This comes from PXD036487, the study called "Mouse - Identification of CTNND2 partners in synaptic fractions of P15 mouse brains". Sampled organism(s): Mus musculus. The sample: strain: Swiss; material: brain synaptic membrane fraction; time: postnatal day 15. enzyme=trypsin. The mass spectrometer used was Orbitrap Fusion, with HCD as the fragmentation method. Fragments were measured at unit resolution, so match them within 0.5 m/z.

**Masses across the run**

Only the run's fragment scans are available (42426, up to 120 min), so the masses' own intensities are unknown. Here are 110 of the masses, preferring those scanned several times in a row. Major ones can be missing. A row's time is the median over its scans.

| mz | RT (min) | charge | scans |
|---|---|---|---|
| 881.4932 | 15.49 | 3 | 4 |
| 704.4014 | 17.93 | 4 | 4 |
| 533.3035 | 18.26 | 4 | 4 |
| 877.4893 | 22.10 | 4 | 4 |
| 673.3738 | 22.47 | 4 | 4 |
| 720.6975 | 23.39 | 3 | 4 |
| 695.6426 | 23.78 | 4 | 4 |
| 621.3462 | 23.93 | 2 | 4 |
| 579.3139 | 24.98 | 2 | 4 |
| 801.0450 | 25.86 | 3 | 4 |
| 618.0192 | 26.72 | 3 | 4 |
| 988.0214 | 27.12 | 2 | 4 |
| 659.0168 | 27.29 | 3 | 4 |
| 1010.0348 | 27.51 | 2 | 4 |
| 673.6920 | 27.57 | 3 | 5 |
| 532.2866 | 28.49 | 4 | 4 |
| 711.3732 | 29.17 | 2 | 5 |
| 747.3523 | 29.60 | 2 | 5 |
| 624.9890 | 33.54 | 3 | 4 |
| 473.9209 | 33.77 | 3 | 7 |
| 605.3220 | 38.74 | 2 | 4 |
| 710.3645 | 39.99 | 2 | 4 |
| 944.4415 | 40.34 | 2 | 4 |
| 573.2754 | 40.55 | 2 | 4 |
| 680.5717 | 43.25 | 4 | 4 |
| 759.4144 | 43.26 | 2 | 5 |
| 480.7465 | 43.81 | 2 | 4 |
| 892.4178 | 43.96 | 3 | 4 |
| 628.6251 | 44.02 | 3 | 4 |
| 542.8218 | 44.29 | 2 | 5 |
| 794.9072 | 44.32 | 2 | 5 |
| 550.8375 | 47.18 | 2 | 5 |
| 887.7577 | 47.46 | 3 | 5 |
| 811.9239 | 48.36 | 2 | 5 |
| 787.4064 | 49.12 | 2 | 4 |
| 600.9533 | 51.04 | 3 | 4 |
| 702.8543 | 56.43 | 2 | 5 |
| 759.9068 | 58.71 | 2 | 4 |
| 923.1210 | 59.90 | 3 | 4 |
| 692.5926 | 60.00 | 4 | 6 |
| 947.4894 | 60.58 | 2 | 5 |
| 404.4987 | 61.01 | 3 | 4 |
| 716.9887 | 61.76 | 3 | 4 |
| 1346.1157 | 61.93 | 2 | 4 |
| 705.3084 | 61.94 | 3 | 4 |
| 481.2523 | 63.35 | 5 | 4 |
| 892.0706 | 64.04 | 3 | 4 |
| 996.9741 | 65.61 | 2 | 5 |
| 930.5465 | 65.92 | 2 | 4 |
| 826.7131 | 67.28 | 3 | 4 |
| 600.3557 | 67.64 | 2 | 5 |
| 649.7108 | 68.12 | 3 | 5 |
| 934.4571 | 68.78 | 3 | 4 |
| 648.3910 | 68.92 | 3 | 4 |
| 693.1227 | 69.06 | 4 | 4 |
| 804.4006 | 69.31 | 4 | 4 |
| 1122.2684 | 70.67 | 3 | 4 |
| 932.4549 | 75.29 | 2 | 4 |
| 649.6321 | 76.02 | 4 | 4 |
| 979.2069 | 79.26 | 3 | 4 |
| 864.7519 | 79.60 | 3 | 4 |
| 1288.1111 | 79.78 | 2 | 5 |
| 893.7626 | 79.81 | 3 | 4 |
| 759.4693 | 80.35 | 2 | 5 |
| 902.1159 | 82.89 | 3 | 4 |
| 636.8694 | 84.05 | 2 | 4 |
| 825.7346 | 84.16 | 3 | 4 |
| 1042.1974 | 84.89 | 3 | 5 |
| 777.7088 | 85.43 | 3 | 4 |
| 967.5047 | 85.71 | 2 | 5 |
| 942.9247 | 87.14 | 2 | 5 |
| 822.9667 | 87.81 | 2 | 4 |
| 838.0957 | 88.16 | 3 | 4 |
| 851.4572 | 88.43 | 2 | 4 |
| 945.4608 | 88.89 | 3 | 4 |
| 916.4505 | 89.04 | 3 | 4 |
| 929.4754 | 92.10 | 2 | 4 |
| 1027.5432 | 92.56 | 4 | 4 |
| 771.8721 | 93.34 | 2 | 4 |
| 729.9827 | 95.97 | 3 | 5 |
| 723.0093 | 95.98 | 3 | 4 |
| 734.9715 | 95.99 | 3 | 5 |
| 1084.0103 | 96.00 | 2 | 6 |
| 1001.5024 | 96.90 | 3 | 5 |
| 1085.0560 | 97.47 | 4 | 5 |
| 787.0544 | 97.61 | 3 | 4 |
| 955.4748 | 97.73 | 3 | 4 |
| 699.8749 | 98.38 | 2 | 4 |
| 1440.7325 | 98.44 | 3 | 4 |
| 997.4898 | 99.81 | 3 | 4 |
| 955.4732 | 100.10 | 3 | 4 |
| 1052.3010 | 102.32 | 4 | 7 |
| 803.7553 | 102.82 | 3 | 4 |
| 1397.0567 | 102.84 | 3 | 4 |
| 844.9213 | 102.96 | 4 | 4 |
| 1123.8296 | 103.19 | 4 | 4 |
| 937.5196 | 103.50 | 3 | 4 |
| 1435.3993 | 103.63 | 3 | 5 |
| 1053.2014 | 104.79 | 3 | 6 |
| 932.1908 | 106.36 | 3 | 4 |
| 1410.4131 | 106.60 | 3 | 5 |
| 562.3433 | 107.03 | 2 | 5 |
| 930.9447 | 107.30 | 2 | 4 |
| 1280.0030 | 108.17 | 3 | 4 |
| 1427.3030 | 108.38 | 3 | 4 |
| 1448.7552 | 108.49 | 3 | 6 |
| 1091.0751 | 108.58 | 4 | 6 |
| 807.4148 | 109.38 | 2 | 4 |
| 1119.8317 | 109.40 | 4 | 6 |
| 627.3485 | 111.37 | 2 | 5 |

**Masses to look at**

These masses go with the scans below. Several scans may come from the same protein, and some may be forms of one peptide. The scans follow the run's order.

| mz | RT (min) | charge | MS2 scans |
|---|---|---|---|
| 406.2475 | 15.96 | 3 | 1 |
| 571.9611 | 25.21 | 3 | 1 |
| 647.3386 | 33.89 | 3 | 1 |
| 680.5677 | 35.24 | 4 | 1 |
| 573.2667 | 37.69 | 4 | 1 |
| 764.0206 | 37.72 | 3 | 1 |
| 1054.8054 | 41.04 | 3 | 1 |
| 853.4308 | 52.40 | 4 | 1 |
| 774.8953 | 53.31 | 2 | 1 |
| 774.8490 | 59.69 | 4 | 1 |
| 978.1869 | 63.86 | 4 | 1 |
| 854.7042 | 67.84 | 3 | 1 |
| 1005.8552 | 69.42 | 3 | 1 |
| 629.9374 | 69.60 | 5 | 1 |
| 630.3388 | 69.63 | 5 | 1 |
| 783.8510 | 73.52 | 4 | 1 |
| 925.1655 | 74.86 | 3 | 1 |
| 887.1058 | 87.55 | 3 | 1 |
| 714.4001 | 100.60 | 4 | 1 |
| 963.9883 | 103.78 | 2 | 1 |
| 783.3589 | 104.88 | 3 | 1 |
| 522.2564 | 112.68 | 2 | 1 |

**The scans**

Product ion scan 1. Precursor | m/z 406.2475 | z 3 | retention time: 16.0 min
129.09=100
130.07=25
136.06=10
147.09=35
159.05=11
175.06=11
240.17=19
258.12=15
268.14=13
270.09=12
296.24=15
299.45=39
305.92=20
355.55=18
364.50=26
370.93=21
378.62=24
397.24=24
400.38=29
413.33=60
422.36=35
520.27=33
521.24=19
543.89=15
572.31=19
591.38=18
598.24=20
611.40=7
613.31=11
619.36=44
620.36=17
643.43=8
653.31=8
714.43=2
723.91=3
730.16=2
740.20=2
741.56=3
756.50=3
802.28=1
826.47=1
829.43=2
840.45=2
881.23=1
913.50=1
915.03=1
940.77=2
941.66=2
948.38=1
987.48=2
Ion assignments:
129.09,y1-H2O
413.33,b7-H2O^2
619.36,b5
299.45,y5^2
422.36,b7^2
147.09,y1
520.27,b4
400.38,parent-H2O^3
378.62,b6^2
598.24,y5
620.36,b5 iso1
258.12,y2-NH3
270.09,b2
136.06,b2^2
756.50,b6
Likeliest peptide: IRHLVHSVQK
Reliability: good
Also possible: none close

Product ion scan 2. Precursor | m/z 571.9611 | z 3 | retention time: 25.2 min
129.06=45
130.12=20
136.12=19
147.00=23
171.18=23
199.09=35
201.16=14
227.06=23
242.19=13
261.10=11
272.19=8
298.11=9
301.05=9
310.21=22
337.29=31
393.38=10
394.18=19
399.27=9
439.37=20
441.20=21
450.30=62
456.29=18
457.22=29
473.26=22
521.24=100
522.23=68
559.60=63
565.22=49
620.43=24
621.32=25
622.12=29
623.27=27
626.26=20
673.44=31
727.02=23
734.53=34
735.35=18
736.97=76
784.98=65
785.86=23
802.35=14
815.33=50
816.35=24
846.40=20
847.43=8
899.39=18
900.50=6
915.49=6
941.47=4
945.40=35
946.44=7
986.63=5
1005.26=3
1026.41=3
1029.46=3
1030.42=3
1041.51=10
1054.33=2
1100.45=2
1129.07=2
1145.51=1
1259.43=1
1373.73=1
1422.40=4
Ion assignments:
521.24,b10^2
450.30,y8^2
815.33,b8
565.22,b11^2
129.06,b2
673.44,y6
337.29,y6^2
457.22,y4
816.35,b8 iso1
620.43,b12-H2O^2
441.20,y8-H2O^2
439.37,y4-H2O
899.39,y8
802.35,y7
1041.51,b10
399.27,b8-H2O^2
272.19,y2
900.50,y8 iso1
Likeliest peptide: GAGSRLSWPESEGKPR
Reliability: good
Also possible: none close

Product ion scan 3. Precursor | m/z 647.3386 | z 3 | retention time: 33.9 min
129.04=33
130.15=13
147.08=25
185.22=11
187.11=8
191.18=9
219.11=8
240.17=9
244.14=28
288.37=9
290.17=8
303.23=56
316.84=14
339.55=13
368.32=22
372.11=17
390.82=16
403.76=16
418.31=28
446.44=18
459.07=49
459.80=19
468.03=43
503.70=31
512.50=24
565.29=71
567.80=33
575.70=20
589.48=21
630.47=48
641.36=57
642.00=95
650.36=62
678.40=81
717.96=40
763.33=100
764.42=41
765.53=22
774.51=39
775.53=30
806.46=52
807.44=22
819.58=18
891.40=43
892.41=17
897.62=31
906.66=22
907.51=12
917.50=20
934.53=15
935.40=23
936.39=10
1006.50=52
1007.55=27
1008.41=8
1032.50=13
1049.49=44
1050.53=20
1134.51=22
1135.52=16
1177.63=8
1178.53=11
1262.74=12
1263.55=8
Ion assignments:
763.33,b7
678.40,y5
565.29,y4
650.36,b6
641.36,parent-H2O^3
303.23,y2
1006.50,b9
806.46,y6
1049.49,y8
891.40,b8
468.03,y7^2
764.42,b7 iso1
129.04,y1-H2O
567.80,b10^2
897.62,b15^2
503.70,b9^2
418.31,y3
1007.55,b9 iso1
147.08,y1
935.40,y15^2
1134.51,b10
807.44,y6 iso1
589.48,y9^2
1050.53,y8 iso1
917.50,y7-NH3
819.58,b14^2
446.44,b8^2
892.41,b8 iso1
1135.52,b10 iso1
403.76,y6^2
934.53,y7
1032.50,y8-NH3
1262.74,b11
191.18,a2
1263.55,b11 iso1
219.11,b2
1177.63,y9
Likeliest peptide: AFRSSTIQDQQLFDRK
Reliability: firm
Also possible: none close

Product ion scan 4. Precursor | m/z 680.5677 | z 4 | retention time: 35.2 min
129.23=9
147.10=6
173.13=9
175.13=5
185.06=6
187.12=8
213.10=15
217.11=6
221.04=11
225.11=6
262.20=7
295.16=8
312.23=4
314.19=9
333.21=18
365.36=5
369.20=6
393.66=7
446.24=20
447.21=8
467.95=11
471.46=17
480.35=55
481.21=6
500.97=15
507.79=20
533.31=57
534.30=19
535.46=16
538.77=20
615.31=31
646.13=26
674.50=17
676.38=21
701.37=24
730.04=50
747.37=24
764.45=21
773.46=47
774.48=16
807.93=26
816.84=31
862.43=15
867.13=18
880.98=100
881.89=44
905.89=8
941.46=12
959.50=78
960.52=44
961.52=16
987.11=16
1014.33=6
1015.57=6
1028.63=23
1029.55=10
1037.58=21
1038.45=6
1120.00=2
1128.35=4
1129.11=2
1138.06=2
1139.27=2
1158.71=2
Ion assignments:
880.98,b17^2
959.50,y9
533.31,y5
480.35,y9^2
730.04,b14^2
773.46,b15^2
960.52,y9 iso1
816.84,b16^2
615.31,b11^2
807.93,b16-H2O^2
747.37,y7
701.37,b13^2
1028.63,b20-H2O^2
1037.58,b20^2
764.45,b15-H2O^2
676.38,parent-H2O^4
446.24,y4
507.79,b9^2
534.30,y5 iso1
333.21,y3
987.11,b19^2
862.43,y8
941.46,y9-H2O
467.95,b13^3
447.21,y4 iso1
393.66,b7^2
262.20,y2
1014.33,b9
175.13,y1
Likeliest peptide: GRRDGEDLDSQGDGSSQPDTISIASR
Reliability: firm
Also possible: none close

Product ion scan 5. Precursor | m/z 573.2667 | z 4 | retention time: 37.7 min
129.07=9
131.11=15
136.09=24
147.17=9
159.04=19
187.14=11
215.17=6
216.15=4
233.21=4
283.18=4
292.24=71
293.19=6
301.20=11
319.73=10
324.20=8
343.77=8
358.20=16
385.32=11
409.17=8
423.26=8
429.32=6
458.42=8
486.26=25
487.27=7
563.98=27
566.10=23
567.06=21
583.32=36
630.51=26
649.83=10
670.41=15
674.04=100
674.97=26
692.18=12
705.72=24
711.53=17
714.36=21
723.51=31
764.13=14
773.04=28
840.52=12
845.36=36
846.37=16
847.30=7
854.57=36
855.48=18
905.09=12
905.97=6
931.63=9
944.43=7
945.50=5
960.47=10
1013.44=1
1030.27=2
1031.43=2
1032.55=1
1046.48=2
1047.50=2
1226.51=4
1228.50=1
Ion assignments:
674.04,y14^2
292.24,b5^2 or y7^2
854.57,y17^2 or b15^2
583.32,y7
845.36,b7
723.51,y15^2
773.04,b14^2
630.51,y13^2
486.26,y6
136.09,Y immonium
714.36,b6 or y15-H2O^2
711.53,y20^3
846.37,b7 iso1
358.20,y4
131.11,a2
905.09,y18^2
301.20,y3
187.14,y2-NH3
129.07,y1-H2O
931.63,b17^2
147.17,y1
458.42,b12^3
423.26,b7^2
487.27,y6 iso1
944.43,b8
429.32,y5
215.17,y5^2
945.50,b8 iso1
283.18,y3-H2O
1031.43,b9
1013.44,b9-H2O
1032.55,b9 iso1
Likeliest peptide: SAWHTMMVSQGRDGYPGAGPGK
Reliability: firm
Also possible: none close

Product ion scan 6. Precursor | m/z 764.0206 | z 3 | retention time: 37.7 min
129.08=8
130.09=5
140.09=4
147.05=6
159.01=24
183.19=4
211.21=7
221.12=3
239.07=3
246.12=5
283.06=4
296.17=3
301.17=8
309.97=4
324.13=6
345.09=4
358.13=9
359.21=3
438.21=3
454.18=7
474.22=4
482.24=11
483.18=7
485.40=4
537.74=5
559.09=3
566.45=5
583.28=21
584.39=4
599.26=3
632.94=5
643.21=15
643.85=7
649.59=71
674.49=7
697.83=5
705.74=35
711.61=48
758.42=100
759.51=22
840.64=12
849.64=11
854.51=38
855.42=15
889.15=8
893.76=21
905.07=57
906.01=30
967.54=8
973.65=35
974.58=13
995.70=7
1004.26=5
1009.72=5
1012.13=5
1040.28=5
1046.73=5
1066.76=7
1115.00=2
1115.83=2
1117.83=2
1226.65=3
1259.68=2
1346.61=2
Same neutral mass as scan 5, at another charge and at about the same time. Recurring here: scan 5's y1, y3, y4, y18^2 and y20^3.
Ion assignments:
649.59,y19^3
905.07,y18^2
711.61,y20^3
854.51,y17^2 or b15^2
973.65,y19^2
893.76,b16-H2O^2
583.28,y7 or b5
482.24,b4
358.13,y4
301.17,y3
129.08,y1-H2O
454.18,a4
147.05,y1
537.74,y11^2
566.45,y12^2
345.09,b3
1259.68,y13
1346.61,y14
Likeliest peptide: SAWHTMMVSQGRDGYPGAGPGK
Reliability: firm
Also possible: none close

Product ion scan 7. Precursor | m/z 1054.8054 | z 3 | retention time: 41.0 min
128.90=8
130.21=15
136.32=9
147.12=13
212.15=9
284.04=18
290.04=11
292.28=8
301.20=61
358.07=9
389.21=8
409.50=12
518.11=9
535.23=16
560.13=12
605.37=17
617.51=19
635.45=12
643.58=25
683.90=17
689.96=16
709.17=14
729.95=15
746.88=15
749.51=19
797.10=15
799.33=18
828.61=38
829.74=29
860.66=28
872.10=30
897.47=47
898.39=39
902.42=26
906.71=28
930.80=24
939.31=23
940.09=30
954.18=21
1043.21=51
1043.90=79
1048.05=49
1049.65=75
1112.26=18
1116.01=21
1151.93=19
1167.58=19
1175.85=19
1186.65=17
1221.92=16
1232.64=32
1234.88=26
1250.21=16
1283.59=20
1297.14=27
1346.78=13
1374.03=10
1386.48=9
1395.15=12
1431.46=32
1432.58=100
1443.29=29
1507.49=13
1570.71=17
Ion assignments:
301.20,b2
897.47,y24^3
828.61,b16^2
1232.64,y9
1431.46,y26^2
872.10,b17^2
1443.29,b26^2
906.71,b18-H2O^2
643.58,b12^2
939.31,y16^2
1175.85,b22^2
749.51,b14^2
535.23,y4
1507.49,y12
147.12,y1
560.13,b5
358.07,b3
389.21,y3-NH3
Likeliest peptide: YHGDSVARLGTQPDSASSTYQENYEQMK
Reliability: good
Also possible: none close

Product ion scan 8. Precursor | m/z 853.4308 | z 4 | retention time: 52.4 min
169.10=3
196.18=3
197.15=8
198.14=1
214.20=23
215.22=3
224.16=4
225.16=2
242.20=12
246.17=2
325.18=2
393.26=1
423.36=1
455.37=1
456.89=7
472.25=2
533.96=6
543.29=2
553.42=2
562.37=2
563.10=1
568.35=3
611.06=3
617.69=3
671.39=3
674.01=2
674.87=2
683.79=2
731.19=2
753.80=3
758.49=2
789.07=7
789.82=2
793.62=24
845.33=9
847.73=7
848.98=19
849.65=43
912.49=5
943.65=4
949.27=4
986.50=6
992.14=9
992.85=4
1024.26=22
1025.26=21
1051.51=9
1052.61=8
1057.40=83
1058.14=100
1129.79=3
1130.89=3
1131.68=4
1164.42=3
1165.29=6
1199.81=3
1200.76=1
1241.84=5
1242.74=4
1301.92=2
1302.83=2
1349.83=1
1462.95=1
Ion assignments:
1057.40,y32^3
214.20,a2
1024.26,y22^2
848.98,parent-H2O^4
242.20,b2
992.14,y30^3
456.89,y10^2
533.96,y12^2
912.49,y10
224.16,b2-H2O
949.27,y29^3
1199.81,y25^2
611.06,y14^2
671.39,y7
246.17,y2
472.25,y4
1301.92,y27^2
Likeliest peptide: QLPVQQDGFHTLPYQRGPAGPGPGPGSGAAPEAR
Reliability: firm
Also possible: none close

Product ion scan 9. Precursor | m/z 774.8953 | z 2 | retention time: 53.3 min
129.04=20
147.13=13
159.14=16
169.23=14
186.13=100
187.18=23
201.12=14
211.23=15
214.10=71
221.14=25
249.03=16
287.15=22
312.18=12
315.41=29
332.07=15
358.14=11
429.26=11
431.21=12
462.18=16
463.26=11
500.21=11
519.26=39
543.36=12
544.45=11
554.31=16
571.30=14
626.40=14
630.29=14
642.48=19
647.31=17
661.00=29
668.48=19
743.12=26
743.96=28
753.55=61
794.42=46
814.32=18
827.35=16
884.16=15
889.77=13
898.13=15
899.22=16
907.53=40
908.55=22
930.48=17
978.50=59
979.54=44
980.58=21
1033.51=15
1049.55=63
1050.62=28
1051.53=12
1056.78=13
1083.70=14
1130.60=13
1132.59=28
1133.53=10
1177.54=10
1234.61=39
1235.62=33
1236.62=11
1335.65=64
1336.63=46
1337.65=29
Ion assignments:
186.13,a2
214.10,b2
1335.65,y13
1049.55,y10
978.50,y9
794.42,y7
1336.63,y13 iso1
979.54,y9 iso1
907.53,y8
1234.61,y12
519.26,y5
1235.62,y12 iso1
1050.62,y10 iso1
908.55,y8 iso1
287.15,a3
129.04,y1-H2O
668.48,y13^2
647.31,y6
462.18,y4
554.31,b6-NH3
630.29,y6-NH3
571.30,b6
147.13,y1
543.36,a6
500.21,b5
1177.54,y11
Likeliest peptide: NVTGQAALFQGPSMK
Reliability: firm
Also possible: none close

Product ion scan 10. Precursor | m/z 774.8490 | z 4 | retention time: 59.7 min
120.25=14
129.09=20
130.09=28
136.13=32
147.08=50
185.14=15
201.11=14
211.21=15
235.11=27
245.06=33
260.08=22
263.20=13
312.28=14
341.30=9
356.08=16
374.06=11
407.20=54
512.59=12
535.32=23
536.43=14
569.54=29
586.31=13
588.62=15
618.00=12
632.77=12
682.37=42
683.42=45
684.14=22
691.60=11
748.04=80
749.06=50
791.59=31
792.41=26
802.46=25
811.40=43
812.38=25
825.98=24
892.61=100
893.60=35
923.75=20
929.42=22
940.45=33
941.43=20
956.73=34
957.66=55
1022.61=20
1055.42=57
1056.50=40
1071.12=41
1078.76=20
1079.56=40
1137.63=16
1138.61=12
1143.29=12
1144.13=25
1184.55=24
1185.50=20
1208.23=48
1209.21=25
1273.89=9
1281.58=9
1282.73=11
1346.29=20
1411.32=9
Ion assignments:
892.61,b16^2
748.04,b13^2
1055.42,y8
407.20,y3 or b4
147.08,y1
1208.23,b21^2
683.42,b12^2
811.40,y6
682.37,y5
1056.50,y8 iso1
956.73,b17^2
940.45,y7
245.06,b2-H2O
136.13,Y immonium
791.59,b14^2
569.54,b10^2
130.09,y1-NH3
235.11,a2
812.38,y6 iso1
1184.55,y9
825.98,b15-H2O^2
535.32,y4
260.08,y2
129.09,y1-H2O
941.43,y7 iso1
1185.50,y9 iso1
1137.63,b10
263.20,b2
618.00,b11^2
1138.61,b10 iso1
1281.58,y21^2 or b22^2
Likeliest peptide: YVSGKRPDYAPMESSDEEDEEFQFIK
Reliability: firm
Also possible: none close

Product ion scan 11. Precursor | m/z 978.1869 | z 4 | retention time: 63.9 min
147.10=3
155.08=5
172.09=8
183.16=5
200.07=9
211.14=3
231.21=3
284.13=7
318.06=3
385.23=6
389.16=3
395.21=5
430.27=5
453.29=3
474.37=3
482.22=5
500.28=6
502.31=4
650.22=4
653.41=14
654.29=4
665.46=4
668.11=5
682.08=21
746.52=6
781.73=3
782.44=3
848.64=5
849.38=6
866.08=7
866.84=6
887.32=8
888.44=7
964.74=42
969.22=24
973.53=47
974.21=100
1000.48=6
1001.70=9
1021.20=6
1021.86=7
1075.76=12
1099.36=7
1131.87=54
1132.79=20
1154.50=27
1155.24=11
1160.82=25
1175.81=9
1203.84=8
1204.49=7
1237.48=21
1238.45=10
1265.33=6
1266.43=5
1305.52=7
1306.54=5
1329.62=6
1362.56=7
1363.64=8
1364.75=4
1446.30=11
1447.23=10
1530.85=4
Ion assignments:
974.21,y8
1131.87,y31^3
973.53,parent-H2O^4
964.74,y26^3
1160.82,y32^3
1237.48,y34^3
682.08,y12^2
653.41,y11^2
1075.76,y29^3
1446.30,y26^2
200.07,b2
1203.84,y33^3
887.32,b9-H2O
172.09,a2
1099.36,y30^3
1305.52,y11
1362.56,y12
1000.48,b10-H2O
385.23,y3
746.52,y13^2
500.28,b5-NH3
1306.54,y11 iso1
183.16,b2-NH3
147.10,y1
Likeliest peptide: QATESPAYGIPLKDGSEQTDEEAEGPFSDDEMVTHK via the M+1 peak
Reliability: good
Also possible: none close

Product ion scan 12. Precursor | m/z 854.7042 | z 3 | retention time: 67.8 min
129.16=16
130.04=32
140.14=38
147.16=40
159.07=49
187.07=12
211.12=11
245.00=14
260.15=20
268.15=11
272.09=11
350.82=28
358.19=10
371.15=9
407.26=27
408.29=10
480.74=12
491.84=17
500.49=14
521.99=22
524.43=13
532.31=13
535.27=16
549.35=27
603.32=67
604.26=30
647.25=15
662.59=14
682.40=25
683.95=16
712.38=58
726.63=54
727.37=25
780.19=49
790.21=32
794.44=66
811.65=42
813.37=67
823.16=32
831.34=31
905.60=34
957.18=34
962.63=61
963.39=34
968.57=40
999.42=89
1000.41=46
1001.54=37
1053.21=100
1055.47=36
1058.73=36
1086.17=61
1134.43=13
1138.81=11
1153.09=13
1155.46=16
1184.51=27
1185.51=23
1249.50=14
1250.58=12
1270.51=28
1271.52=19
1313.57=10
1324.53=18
Against scan 10, the neutral mass is about 534.28 Da lighter. Shared peaks include scan 10's y1, y2, y4, y5, y6, y8 and y9. Shifted by that mass, divided by the ion's charge: scan 10's b10 to 603.32 (b5 here), b11^2 to 350.82 (b6^2 here), b13^2 to 480.74 (b8^2 here), b14^2 to 524.43 (b9^2 here).
Ion assignments:
813.37,b7-H2O
603.32,b5
811.65,y6
147.16,y1
1055.47,y8
831.34,b7
604.26,b5 iso1
350.82,b6^2
1184.51,y9
407.26,y3
682.40,y5
1185.51,y9 iso1
260.15,y2
535.27,y4
1155.46,y19^2
129.16,a1 or y1-H2O
1249.50,b11
1134.43,b10
524.43,b9^2
532.31,b4
480.74,b8^2
1250.58,b11 iso1
268.15,y4^2
408.29,y3 iso1
1313.57,y10
Likeliest peptide: RPDYAPMESSDEEDEEFQFIK
Reliability: firm
Also possible: none close

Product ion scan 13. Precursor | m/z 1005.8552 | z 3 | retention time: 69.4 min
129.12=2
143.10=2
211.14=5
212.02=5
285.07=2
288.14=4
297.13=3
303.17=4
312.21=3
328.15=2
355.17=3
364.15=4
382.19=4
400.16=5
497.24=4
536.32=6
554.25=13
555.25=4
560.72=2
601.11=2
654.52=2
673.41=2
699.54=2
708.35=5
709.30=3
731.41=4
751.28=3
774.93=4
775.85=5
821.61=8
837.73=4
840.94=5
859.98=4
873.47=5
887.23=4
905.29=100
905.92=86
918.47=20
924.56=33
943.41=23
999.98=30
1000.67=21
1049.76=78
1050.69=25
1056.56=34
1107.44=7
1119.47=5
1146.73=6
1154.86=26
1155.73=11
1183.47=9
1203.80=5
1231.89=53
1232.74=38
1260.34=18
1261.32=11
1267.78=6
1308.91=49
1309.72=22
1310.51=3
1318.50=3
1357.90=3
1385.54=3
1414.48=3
Ion assignments:
905.29,y28^3
1049.76,y21^2
1231.89,y25^2
1308.91,y27^2
1056.56,y9
999.98,parent-H2O^3
1154.86,y23^2
943.41,y30^3
918.47,b11
1260.34,y26^2
554.25,b7
1183.47,y24^2
821.61,b19^2 or y25^3
536.32,b7-H2O
400.16,b5
708.35,b9
731.41,y14^2
288.14,y2
774.93,y15^2
859.98,y17^2
303.17,b4
382.19,b5-H2O
497.24,b6
555.25,b7 iso1
1414.48,y30^2
285.07,b4-H2O
Likeliest peptide: STGGPPGPGPLPGPQGLSSSSGSRELLGAELR
Reliability: firm
Also possible: none close

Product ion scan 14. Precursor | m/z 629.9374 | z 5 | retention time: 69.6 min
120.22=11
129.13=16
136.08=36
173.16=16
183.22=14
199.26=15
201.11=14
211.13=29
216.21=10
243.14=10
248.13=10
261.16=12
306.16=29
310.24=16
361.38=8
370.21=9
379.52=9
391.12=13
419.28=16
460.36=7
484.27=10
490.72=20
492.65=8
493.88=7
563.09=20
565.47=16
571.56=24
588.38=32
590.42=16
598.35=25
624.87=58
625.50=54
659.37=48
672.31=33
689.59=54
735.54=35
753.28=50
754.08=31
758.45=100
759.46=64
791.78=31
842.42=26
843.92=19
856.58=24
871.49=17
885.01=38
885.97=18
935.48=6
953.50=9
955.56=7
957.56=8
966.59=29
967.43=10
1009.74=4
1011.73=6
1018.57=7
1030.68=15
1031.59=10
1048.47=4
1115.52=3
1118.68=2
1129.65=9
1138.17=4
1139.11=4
Ion assignments:
758.45,y8 or b6
689.59,y13^2
659.37,y7
885.01,b15^2
136.08,Y immonium
735.54,b12^2
588.38,y6
791.78,b13^2
966.59,b16^2 or b8-NH3
856.58,b14^2
871.49,y9
590.42,b15^3
129.13,y1-H2O
1030.68,b17^2
248.13,y2
361.38,y3
957.56,b16-H2O^2
492.65,b8^2
1138.17,b19^2
Likeliest peptide: ESRWAKPKELEDLEGYQNTIVAGGLITK
Reliability: good
Also possible: none close

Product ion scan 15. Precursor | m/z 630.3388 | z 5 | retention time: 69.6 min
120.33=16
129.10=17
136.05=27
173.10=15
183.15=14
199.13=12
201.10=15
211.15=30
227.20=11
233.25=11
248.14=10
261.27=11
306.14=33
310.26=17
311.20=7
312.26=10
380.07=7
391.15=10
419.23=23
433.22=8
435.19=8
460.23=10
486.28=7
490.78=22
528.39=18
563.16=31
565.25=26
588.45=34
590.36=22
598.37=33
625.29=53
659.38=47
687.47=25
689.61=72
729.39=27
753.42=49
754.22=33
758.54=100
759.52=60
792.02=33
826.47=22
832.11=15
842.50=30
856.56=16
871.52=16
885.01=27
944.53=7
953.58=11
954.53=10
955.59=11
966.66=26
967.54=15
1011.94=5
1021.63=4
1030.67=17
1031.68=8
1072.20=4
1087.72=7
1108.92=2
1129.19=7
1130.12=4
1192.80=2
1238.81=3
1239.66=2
Ion assignments:
758.54,y8 or b6
689.61,y13^2
659.38,y7
588.45,y6
792.02,b13^2
885.01,b15^2
136.05,Y immonium
966.66,b16^2 or b8-NH3
687.47,b17^3
590.36,b15^3
1030.67,b17^2
129.10,y1-H2O
871.52,y9
856.56,b14^2
199.13,b2-H2O
955.59,y10-NH3 or a8
248.14,y2
1129.19,b19-H2O^2
1087.72,b18^2
1021.63,b17-H2O^2
Likeliest peptide: ESRWAKPKELEDLEGYQNTIVAGGLITK via the M+2 peak
Reliability: good
Also possible: none close

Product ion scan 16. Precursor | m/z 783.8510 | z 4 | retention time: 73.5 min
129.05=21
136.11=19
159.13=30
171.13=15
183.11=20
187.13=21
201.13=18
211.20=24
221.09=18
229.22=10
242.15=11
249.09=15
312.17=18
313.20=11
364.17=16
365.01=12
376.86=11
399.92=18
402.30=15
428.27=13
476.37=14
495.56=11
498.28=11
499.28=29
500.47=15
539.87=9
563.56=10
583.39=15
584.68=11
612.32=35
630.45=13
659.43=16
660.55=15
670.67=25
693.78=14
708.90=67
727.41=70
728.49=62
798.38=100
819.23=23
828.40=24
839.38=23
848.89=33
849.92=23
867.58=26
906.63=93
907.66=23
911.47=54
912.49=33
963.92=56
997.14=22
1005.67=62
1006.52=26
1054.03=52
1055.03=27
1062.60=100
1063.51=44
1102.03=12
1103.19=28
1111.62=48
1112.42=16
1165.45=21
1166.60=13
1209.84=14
Ion assignments:
798.38,b8
1062.60,y17-H3PO4^2
906.63,y14^2
727.41,b7
1005.67,y16-H3PO4^2
963.92,y15^2
911.47,b9
1111.62,y17^2
612.32,b6
848.89,y13^2 or b16-H3PO4^2
912.49,b9 iso1
159.13,W immonium
499.28,b5
129.05,a1
136.11,Y immonium
399.92,b8^2
659.43,y5
364.17,b7^2
402.30,y3
476.37,y7^2
428.27,b4
Likeliest peptide: RSLAALDALNT[Phospho]DDENDEEEYEAWKVR
Reliability: good
Also possible: none close

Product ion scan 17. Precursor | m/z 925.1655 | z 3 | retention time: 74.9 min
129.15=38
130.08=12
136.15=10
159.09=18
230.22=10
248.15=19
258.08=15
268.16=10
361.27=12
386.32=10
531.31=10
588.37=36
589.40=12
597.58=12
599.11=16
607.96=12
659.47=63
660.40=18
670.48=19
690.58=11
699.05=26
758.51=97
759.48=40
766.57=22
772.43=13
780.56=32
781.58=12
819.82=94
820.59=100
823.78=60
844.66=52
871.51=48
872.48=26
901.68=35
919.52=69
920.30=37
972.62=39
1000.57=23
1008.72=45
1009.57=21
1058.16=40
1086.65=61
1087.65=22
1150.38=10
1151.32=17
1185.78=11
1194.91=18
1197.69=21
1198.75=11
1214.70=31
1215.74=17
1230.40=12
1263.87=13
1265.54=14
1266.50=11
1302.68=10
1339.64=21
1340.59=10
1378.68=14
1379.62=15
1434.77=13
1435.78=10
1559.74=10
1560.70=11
Compared with scan 14, this peptide measures about 372.18 Da lighter. The peaks in common include scan 14's y2, y3, y6, y7 and y9. Moved by the same mass, divided by the ion's charge: scan 14's b14^2 to 670.48 (b11^2 here), b15^2 to 699.05 (b12^2 here), b17^2 to 844.66 (b14^2 here).
Ion assignments:
758.51,y8
919.52,parent-H2O^3
659.47,y7
1086.65,y11
844.66,b14^2
871.51,y9
1008.72,b17^2
759.48,y8 iso1
1058.16,b18^2
972.62,y10
129.15,y1-H2O
588.37,y6
901.68,b15^2
780.56,b13^2
1214.70,y12
699.05,b12^2
872.48,y9 iso1
1087.65,y11 iso1
1339.64,b11
1197.69,y12-NH3
248.15,y2
670.48,b11^2
1194.91,y22^2
159.09,W immonium
660.40,y7 iso1
1215.74,y12 iso1
258.08,b2
1378.68,b12-H2O
1263.87,b23^2
1434.77,y14
607.96,y12^2
589.40,y6 iso1
361.27,y3
1198.75,y12-NH3 iso1
1185.78,y22-H2O^2
1560.70,b13 iso1
531.31,y5
1435.78,y14 iso1
1340.59,b11 iso1
230.22,a2 or y2-H2O
1150.38,b21^2
1559.74,b13
386.32,b3
136.15,Y immonium
Likeliest peptide: WAKPKELEDLEGYQNTIVAGGLITK
Reliability: firm
Also possible: none close

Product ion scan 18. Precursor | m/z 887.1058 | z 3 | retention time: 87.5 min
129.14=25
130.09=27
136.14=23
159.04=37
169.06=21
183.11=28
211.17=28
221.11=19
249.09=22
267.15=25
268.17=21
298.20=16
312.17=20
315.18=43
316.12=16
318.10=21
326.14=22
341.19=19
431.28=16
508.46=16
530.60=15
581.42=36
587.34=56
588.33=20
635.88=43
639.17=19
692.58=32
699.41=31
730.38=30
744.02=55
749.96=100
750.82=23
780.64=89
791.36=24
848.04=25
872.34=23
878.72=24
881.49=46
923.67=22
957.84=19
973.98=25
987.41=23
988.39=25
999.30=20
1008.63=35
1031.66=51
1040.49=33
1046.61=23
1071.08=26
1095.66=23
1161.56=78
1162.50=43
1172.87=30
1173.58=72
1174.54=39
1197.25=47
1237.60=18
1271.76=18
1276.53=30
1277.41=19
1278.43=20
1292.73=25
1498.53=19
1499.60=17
Ion assignments:
749.96,b12^2
1161.56,y10
1173.58,b9
587.34,b9^2
744.02,y13^2
1197.25,y20^2
315.18,y3
635.88,b10^2
1162.50,y10 iso1
1174.54,b9 iso1
159.04,W immonium
581.42,y10^2
692.58,b11^2
699.41,y6
1276.53,y11
1172.87,b19^2
130.09,y1-NH3
1071.08,b18-H2O^2
129.14,y1-H2O
267.15,b2
791.36,y14-H2O^2
136.14,Y immonium
249.09,b2-H2O
639.17,y11^2
1277.41,y11 iso1
298.20,y3-NH3
Likeliest peptide: HEYFRETPLPIDPSMFPTWPAK
Reliability: good
Also possible: none close

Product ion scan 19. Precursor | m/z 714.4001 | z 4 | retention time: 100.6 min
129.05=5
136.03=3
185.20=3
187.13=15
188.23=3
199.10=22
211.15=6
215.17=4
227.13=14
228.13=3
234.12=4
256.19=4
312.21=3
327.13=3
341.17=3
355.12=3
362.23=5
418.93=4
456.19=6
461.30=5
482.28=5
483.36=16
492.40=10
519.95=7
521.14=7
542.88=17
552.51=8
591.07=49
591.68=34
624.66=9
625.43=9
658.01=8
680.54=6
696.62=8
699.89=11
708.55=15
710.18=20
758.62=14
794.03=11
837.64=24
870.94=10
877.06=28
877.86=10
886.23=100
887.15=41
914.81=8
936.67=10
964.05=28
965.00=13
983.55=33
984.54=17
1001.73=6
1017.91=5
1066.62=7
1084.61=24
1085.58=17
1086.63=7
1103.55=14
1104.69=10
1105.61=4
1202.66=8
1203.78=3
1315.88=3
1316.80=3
Ion assignments:
886.23,y17^2
591.07,y17^3 or b11^2
983.55,b9
1084.61,b10
837.64,y16^2
199.10,a2
710.18,parent-H2O^4
542.88,b10^2
984.54,b9 iso1
1085.58,b10 iso1
758.62,y14^2
1103.55,y10
227.13,b2
794.03,y15^2
936.67,y18^2
492.40,b9^2
1104.69,y10 iso1
1202.66,y11
552.51,y10^2
1066.62,b10-H2O
680.54,b6
461.30,y4
482.28,b4
129.05,y1-H2O
362.23,y3
234.12,y2
1203.78,y11 iso1
1315.88,y12
Likeliest peptide: LLVRPTSSETPSAAELVSAIEELVKSK
Reliability: firm
Also possible: none close

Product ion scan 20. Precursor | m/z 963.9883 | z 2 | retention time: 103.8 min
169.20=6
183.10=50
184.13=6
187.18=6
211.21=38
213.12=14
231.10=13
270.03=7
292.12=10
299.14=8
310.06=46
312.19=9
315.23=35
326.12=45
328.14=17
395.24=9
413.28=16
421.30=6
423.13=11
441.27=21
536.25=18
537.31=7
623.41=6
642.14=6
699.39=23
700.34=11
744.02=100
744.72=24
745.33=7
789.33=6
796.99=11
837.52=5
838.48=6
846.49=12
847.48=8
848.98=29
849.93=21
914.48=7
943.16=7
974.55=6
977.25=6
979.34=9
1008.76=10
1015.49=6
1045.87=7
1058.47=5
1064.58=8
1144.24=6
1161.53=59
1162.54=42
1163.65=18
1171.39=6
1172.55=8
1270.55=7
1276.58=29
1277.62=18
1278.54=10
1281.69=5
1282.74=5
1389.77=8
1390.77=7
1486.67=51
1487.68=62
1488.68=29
Compared with scan 18, this peptide measures about 732.33 Da lighter. The peaks in common include scan 18's y3, y6, y10, y11 and y13^2. Shifted by that mass: scan 18's b9 to 441.27 (b4 here).
Ion assignments:
744.02,y13^2
1161.53,y10
1486.67,y13
310.06,b3-H2O
1162.54,y10 iso1
315.23,y3
1276.58,y11
848.98,y15^2
699.39,y6
441.27,b4
1277.62,y11 iso1
328.14,b3
413.28,a4
213.12,b2-H2O
231.10,b2
846.49,y7
700.34,y6 iso1
423.13,b4-H2O
847.48,y7 iso1
1064.58,y9
1389.77,y12
1390.77,y12 iso1
623.41,a6
Likeliest peptide: ETPLPIDPSMFPTWPAK
Reliability: firm
Also possible: none close

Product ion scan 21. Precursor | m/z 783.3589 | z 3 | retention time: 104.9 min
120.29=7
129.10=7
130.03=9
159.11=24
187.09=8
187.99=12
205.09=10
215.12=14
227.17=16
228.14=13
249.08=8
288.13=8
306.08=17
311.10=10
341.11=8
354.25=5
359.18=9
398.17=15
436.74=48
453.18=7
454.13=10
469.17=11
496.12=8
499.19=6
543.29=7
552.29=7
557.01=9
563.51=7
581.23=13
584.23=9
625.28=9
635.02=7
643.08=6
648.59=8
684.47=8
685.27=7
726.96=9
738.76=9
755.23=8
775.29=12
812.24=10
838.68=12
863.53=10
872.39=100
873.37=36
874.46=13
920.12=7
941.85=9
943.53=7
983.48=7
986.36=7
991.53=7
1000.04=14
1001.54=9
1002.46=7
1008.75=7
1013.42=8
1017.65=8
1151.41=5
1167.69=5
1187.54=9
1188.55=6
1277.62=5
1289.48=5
Ion assignments:
872.39,y8
436.74,y8^2
873.37,y8 iso1
159.11,W immonium
227.17,b2
398.17,b4
581.23,b11^2
775.29,y7
469.17,b5
941.85,b17-H2O^2
1001.54,y9
130.03,y1-NH3
584.23,b6
359.18,y3-H2O
738.76,b13^2
1187.54,y10
341.11,b3
986.36,b18^2
983.48,y9-H2O
1002.46,y9 iso1
129.10,y1-H2O
1188.55,y10 iso1
Likeliest peptide: [Acetyl]-ALNGADVDDFTWEPPTEAETK
Reliability: good
Also possible: none close

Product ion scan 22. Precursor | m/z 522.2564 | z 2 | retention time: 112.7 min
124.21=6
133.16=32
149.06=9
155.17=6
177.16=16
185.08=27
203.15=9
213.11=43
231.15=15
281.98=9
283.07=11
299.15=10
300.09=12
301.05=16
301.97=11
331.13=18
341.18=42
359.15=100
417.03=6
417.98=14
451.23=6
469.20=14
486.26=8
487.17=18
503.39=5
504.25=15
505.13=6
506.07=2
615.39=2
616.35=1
Ion assignments: none made
Likeliest peptide: no confident match

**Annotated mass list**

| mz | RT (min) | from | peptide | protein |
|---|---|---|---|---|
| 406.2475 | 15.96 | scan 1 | IRHLVHSVQK | Dlgap3 (or a close relative) |
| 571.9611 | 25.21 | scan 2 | GAGSRLSWPESEGKPR | Agap2 |
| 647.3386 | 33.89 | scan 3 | AFRSSTIQDQQLFDRK | Wasf1 |
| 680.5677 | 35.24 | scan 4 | GRRDGEDLDSQGDGSSQPDTISIASR | Trio |
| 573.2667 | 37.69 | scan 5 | SAWHTMMVSQGRDGYPGAGPGK | Dlgap3 |
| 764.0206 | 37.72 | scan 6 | SAWHTMMVSQGRDGYPGAGPGK | Dlgap3 |
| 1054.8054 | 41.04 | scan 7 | YHGDSVARLGTQPDSASSTYQENYEQMK | Mccc2 |
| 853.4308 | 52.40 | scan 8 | QLPVQQDGFHTLPYQRGPAGPGPGPGSGAAPEAR | Dlgap3 |
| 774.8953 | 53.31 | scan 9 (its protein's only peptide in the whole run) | NVTGQAALFQGPSMK | Phactr3 (rests on one peptide) |
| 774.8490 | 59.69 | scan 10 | YVSGKRPDYAPMESSDEEDEEFQFIK | Mfap1a |
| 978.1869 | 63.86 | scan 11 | QATESPAYGIPLKDGSEQTDEEAEGPFSDDEMVTHK via the M+1 peak | Reep3 |
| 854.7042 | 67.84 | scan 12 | RPDYAPMESSDEEDEEFQFIK | Mfap1a |
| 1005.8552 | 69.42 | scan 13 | STGGPPGPGPLPGPQGLSSSSGSRELLGAELR | Agap2 |
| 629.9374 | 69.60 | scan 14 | ESRWAKPKELEDLEGYQNTIVAGGLITK | Prpf40a |
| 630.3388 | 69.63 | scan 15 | ESRWAKPKELEDLEGYQNTIVAGGLITK via the M+2 peak | Prpf40a |
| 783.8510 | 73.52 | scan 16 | RSLAALDALNT[Phospho]DDENDEEEYEAWKVR | Mfap1a |
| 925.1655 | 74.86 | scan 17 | WAKPKELEDLEGYQNTIVAGGLITK | Prpf40a |
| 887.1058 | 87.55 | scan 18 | HEYFRETPLPIDPSMFPTWPAK | Cdk11b |
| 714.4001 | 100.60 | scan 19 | LLVRPTSSETPSAAELVSAIEELVKSK | Trio |
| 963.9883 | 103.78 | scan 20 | ETPLPIDPSMFPTWPAK | Cdk11b |
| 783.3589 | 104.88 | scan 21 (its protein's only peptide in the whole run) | [Acetyl]-ALNGADVDDFTWEPPTEAETK | Znrd2 (rests on one peptide) |
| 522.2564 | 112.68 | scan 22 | unlabelled | - |

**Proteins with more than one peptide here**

- Scans 1, 5, 6 and 8: 3 peptides of Disks large-associated protein 3 (Dlgap3, Q6PFD5). These scans cover residues 129-162, 169-178 and 328-349 of its 977 residues. 1 of the peptides could also come from a close relative.
- Scans 2 and 13: 2 peptides of Arf-GAP with GTPase, ANK repeat and PH domain-containing protein 2 (Agap2, Q3UHD9). These scans cover residues 205-220 and 349-380 of its 1186 residues.
- Scans 4 and 19: 2 peptides of Triple functional domain protein (Trio, Q0KL02). These scans cover residues 1618-1643 and 1894-1920 of its 3102 residues.
- Scans 10, 12 and 16: 3 peptides of Microfibrillar-associated protein 1A (Mfap1a, C0HKD8). These scans cover residues 39-64 and 257-282 of its 439 residues.
- Scans 14, 15 and 17: 2 peptides of Pre-mRNA-processing factor 40 homolog A (Prpf40a, Q9R1C7). These scans cover residues 206-233 of its 953 residues.
- Scans 18 and 20: 2 peptides of Cyclin-dependent kinase 11B (Cdk11b, P24788). These scans cover residues 709-730 of its 784 residues.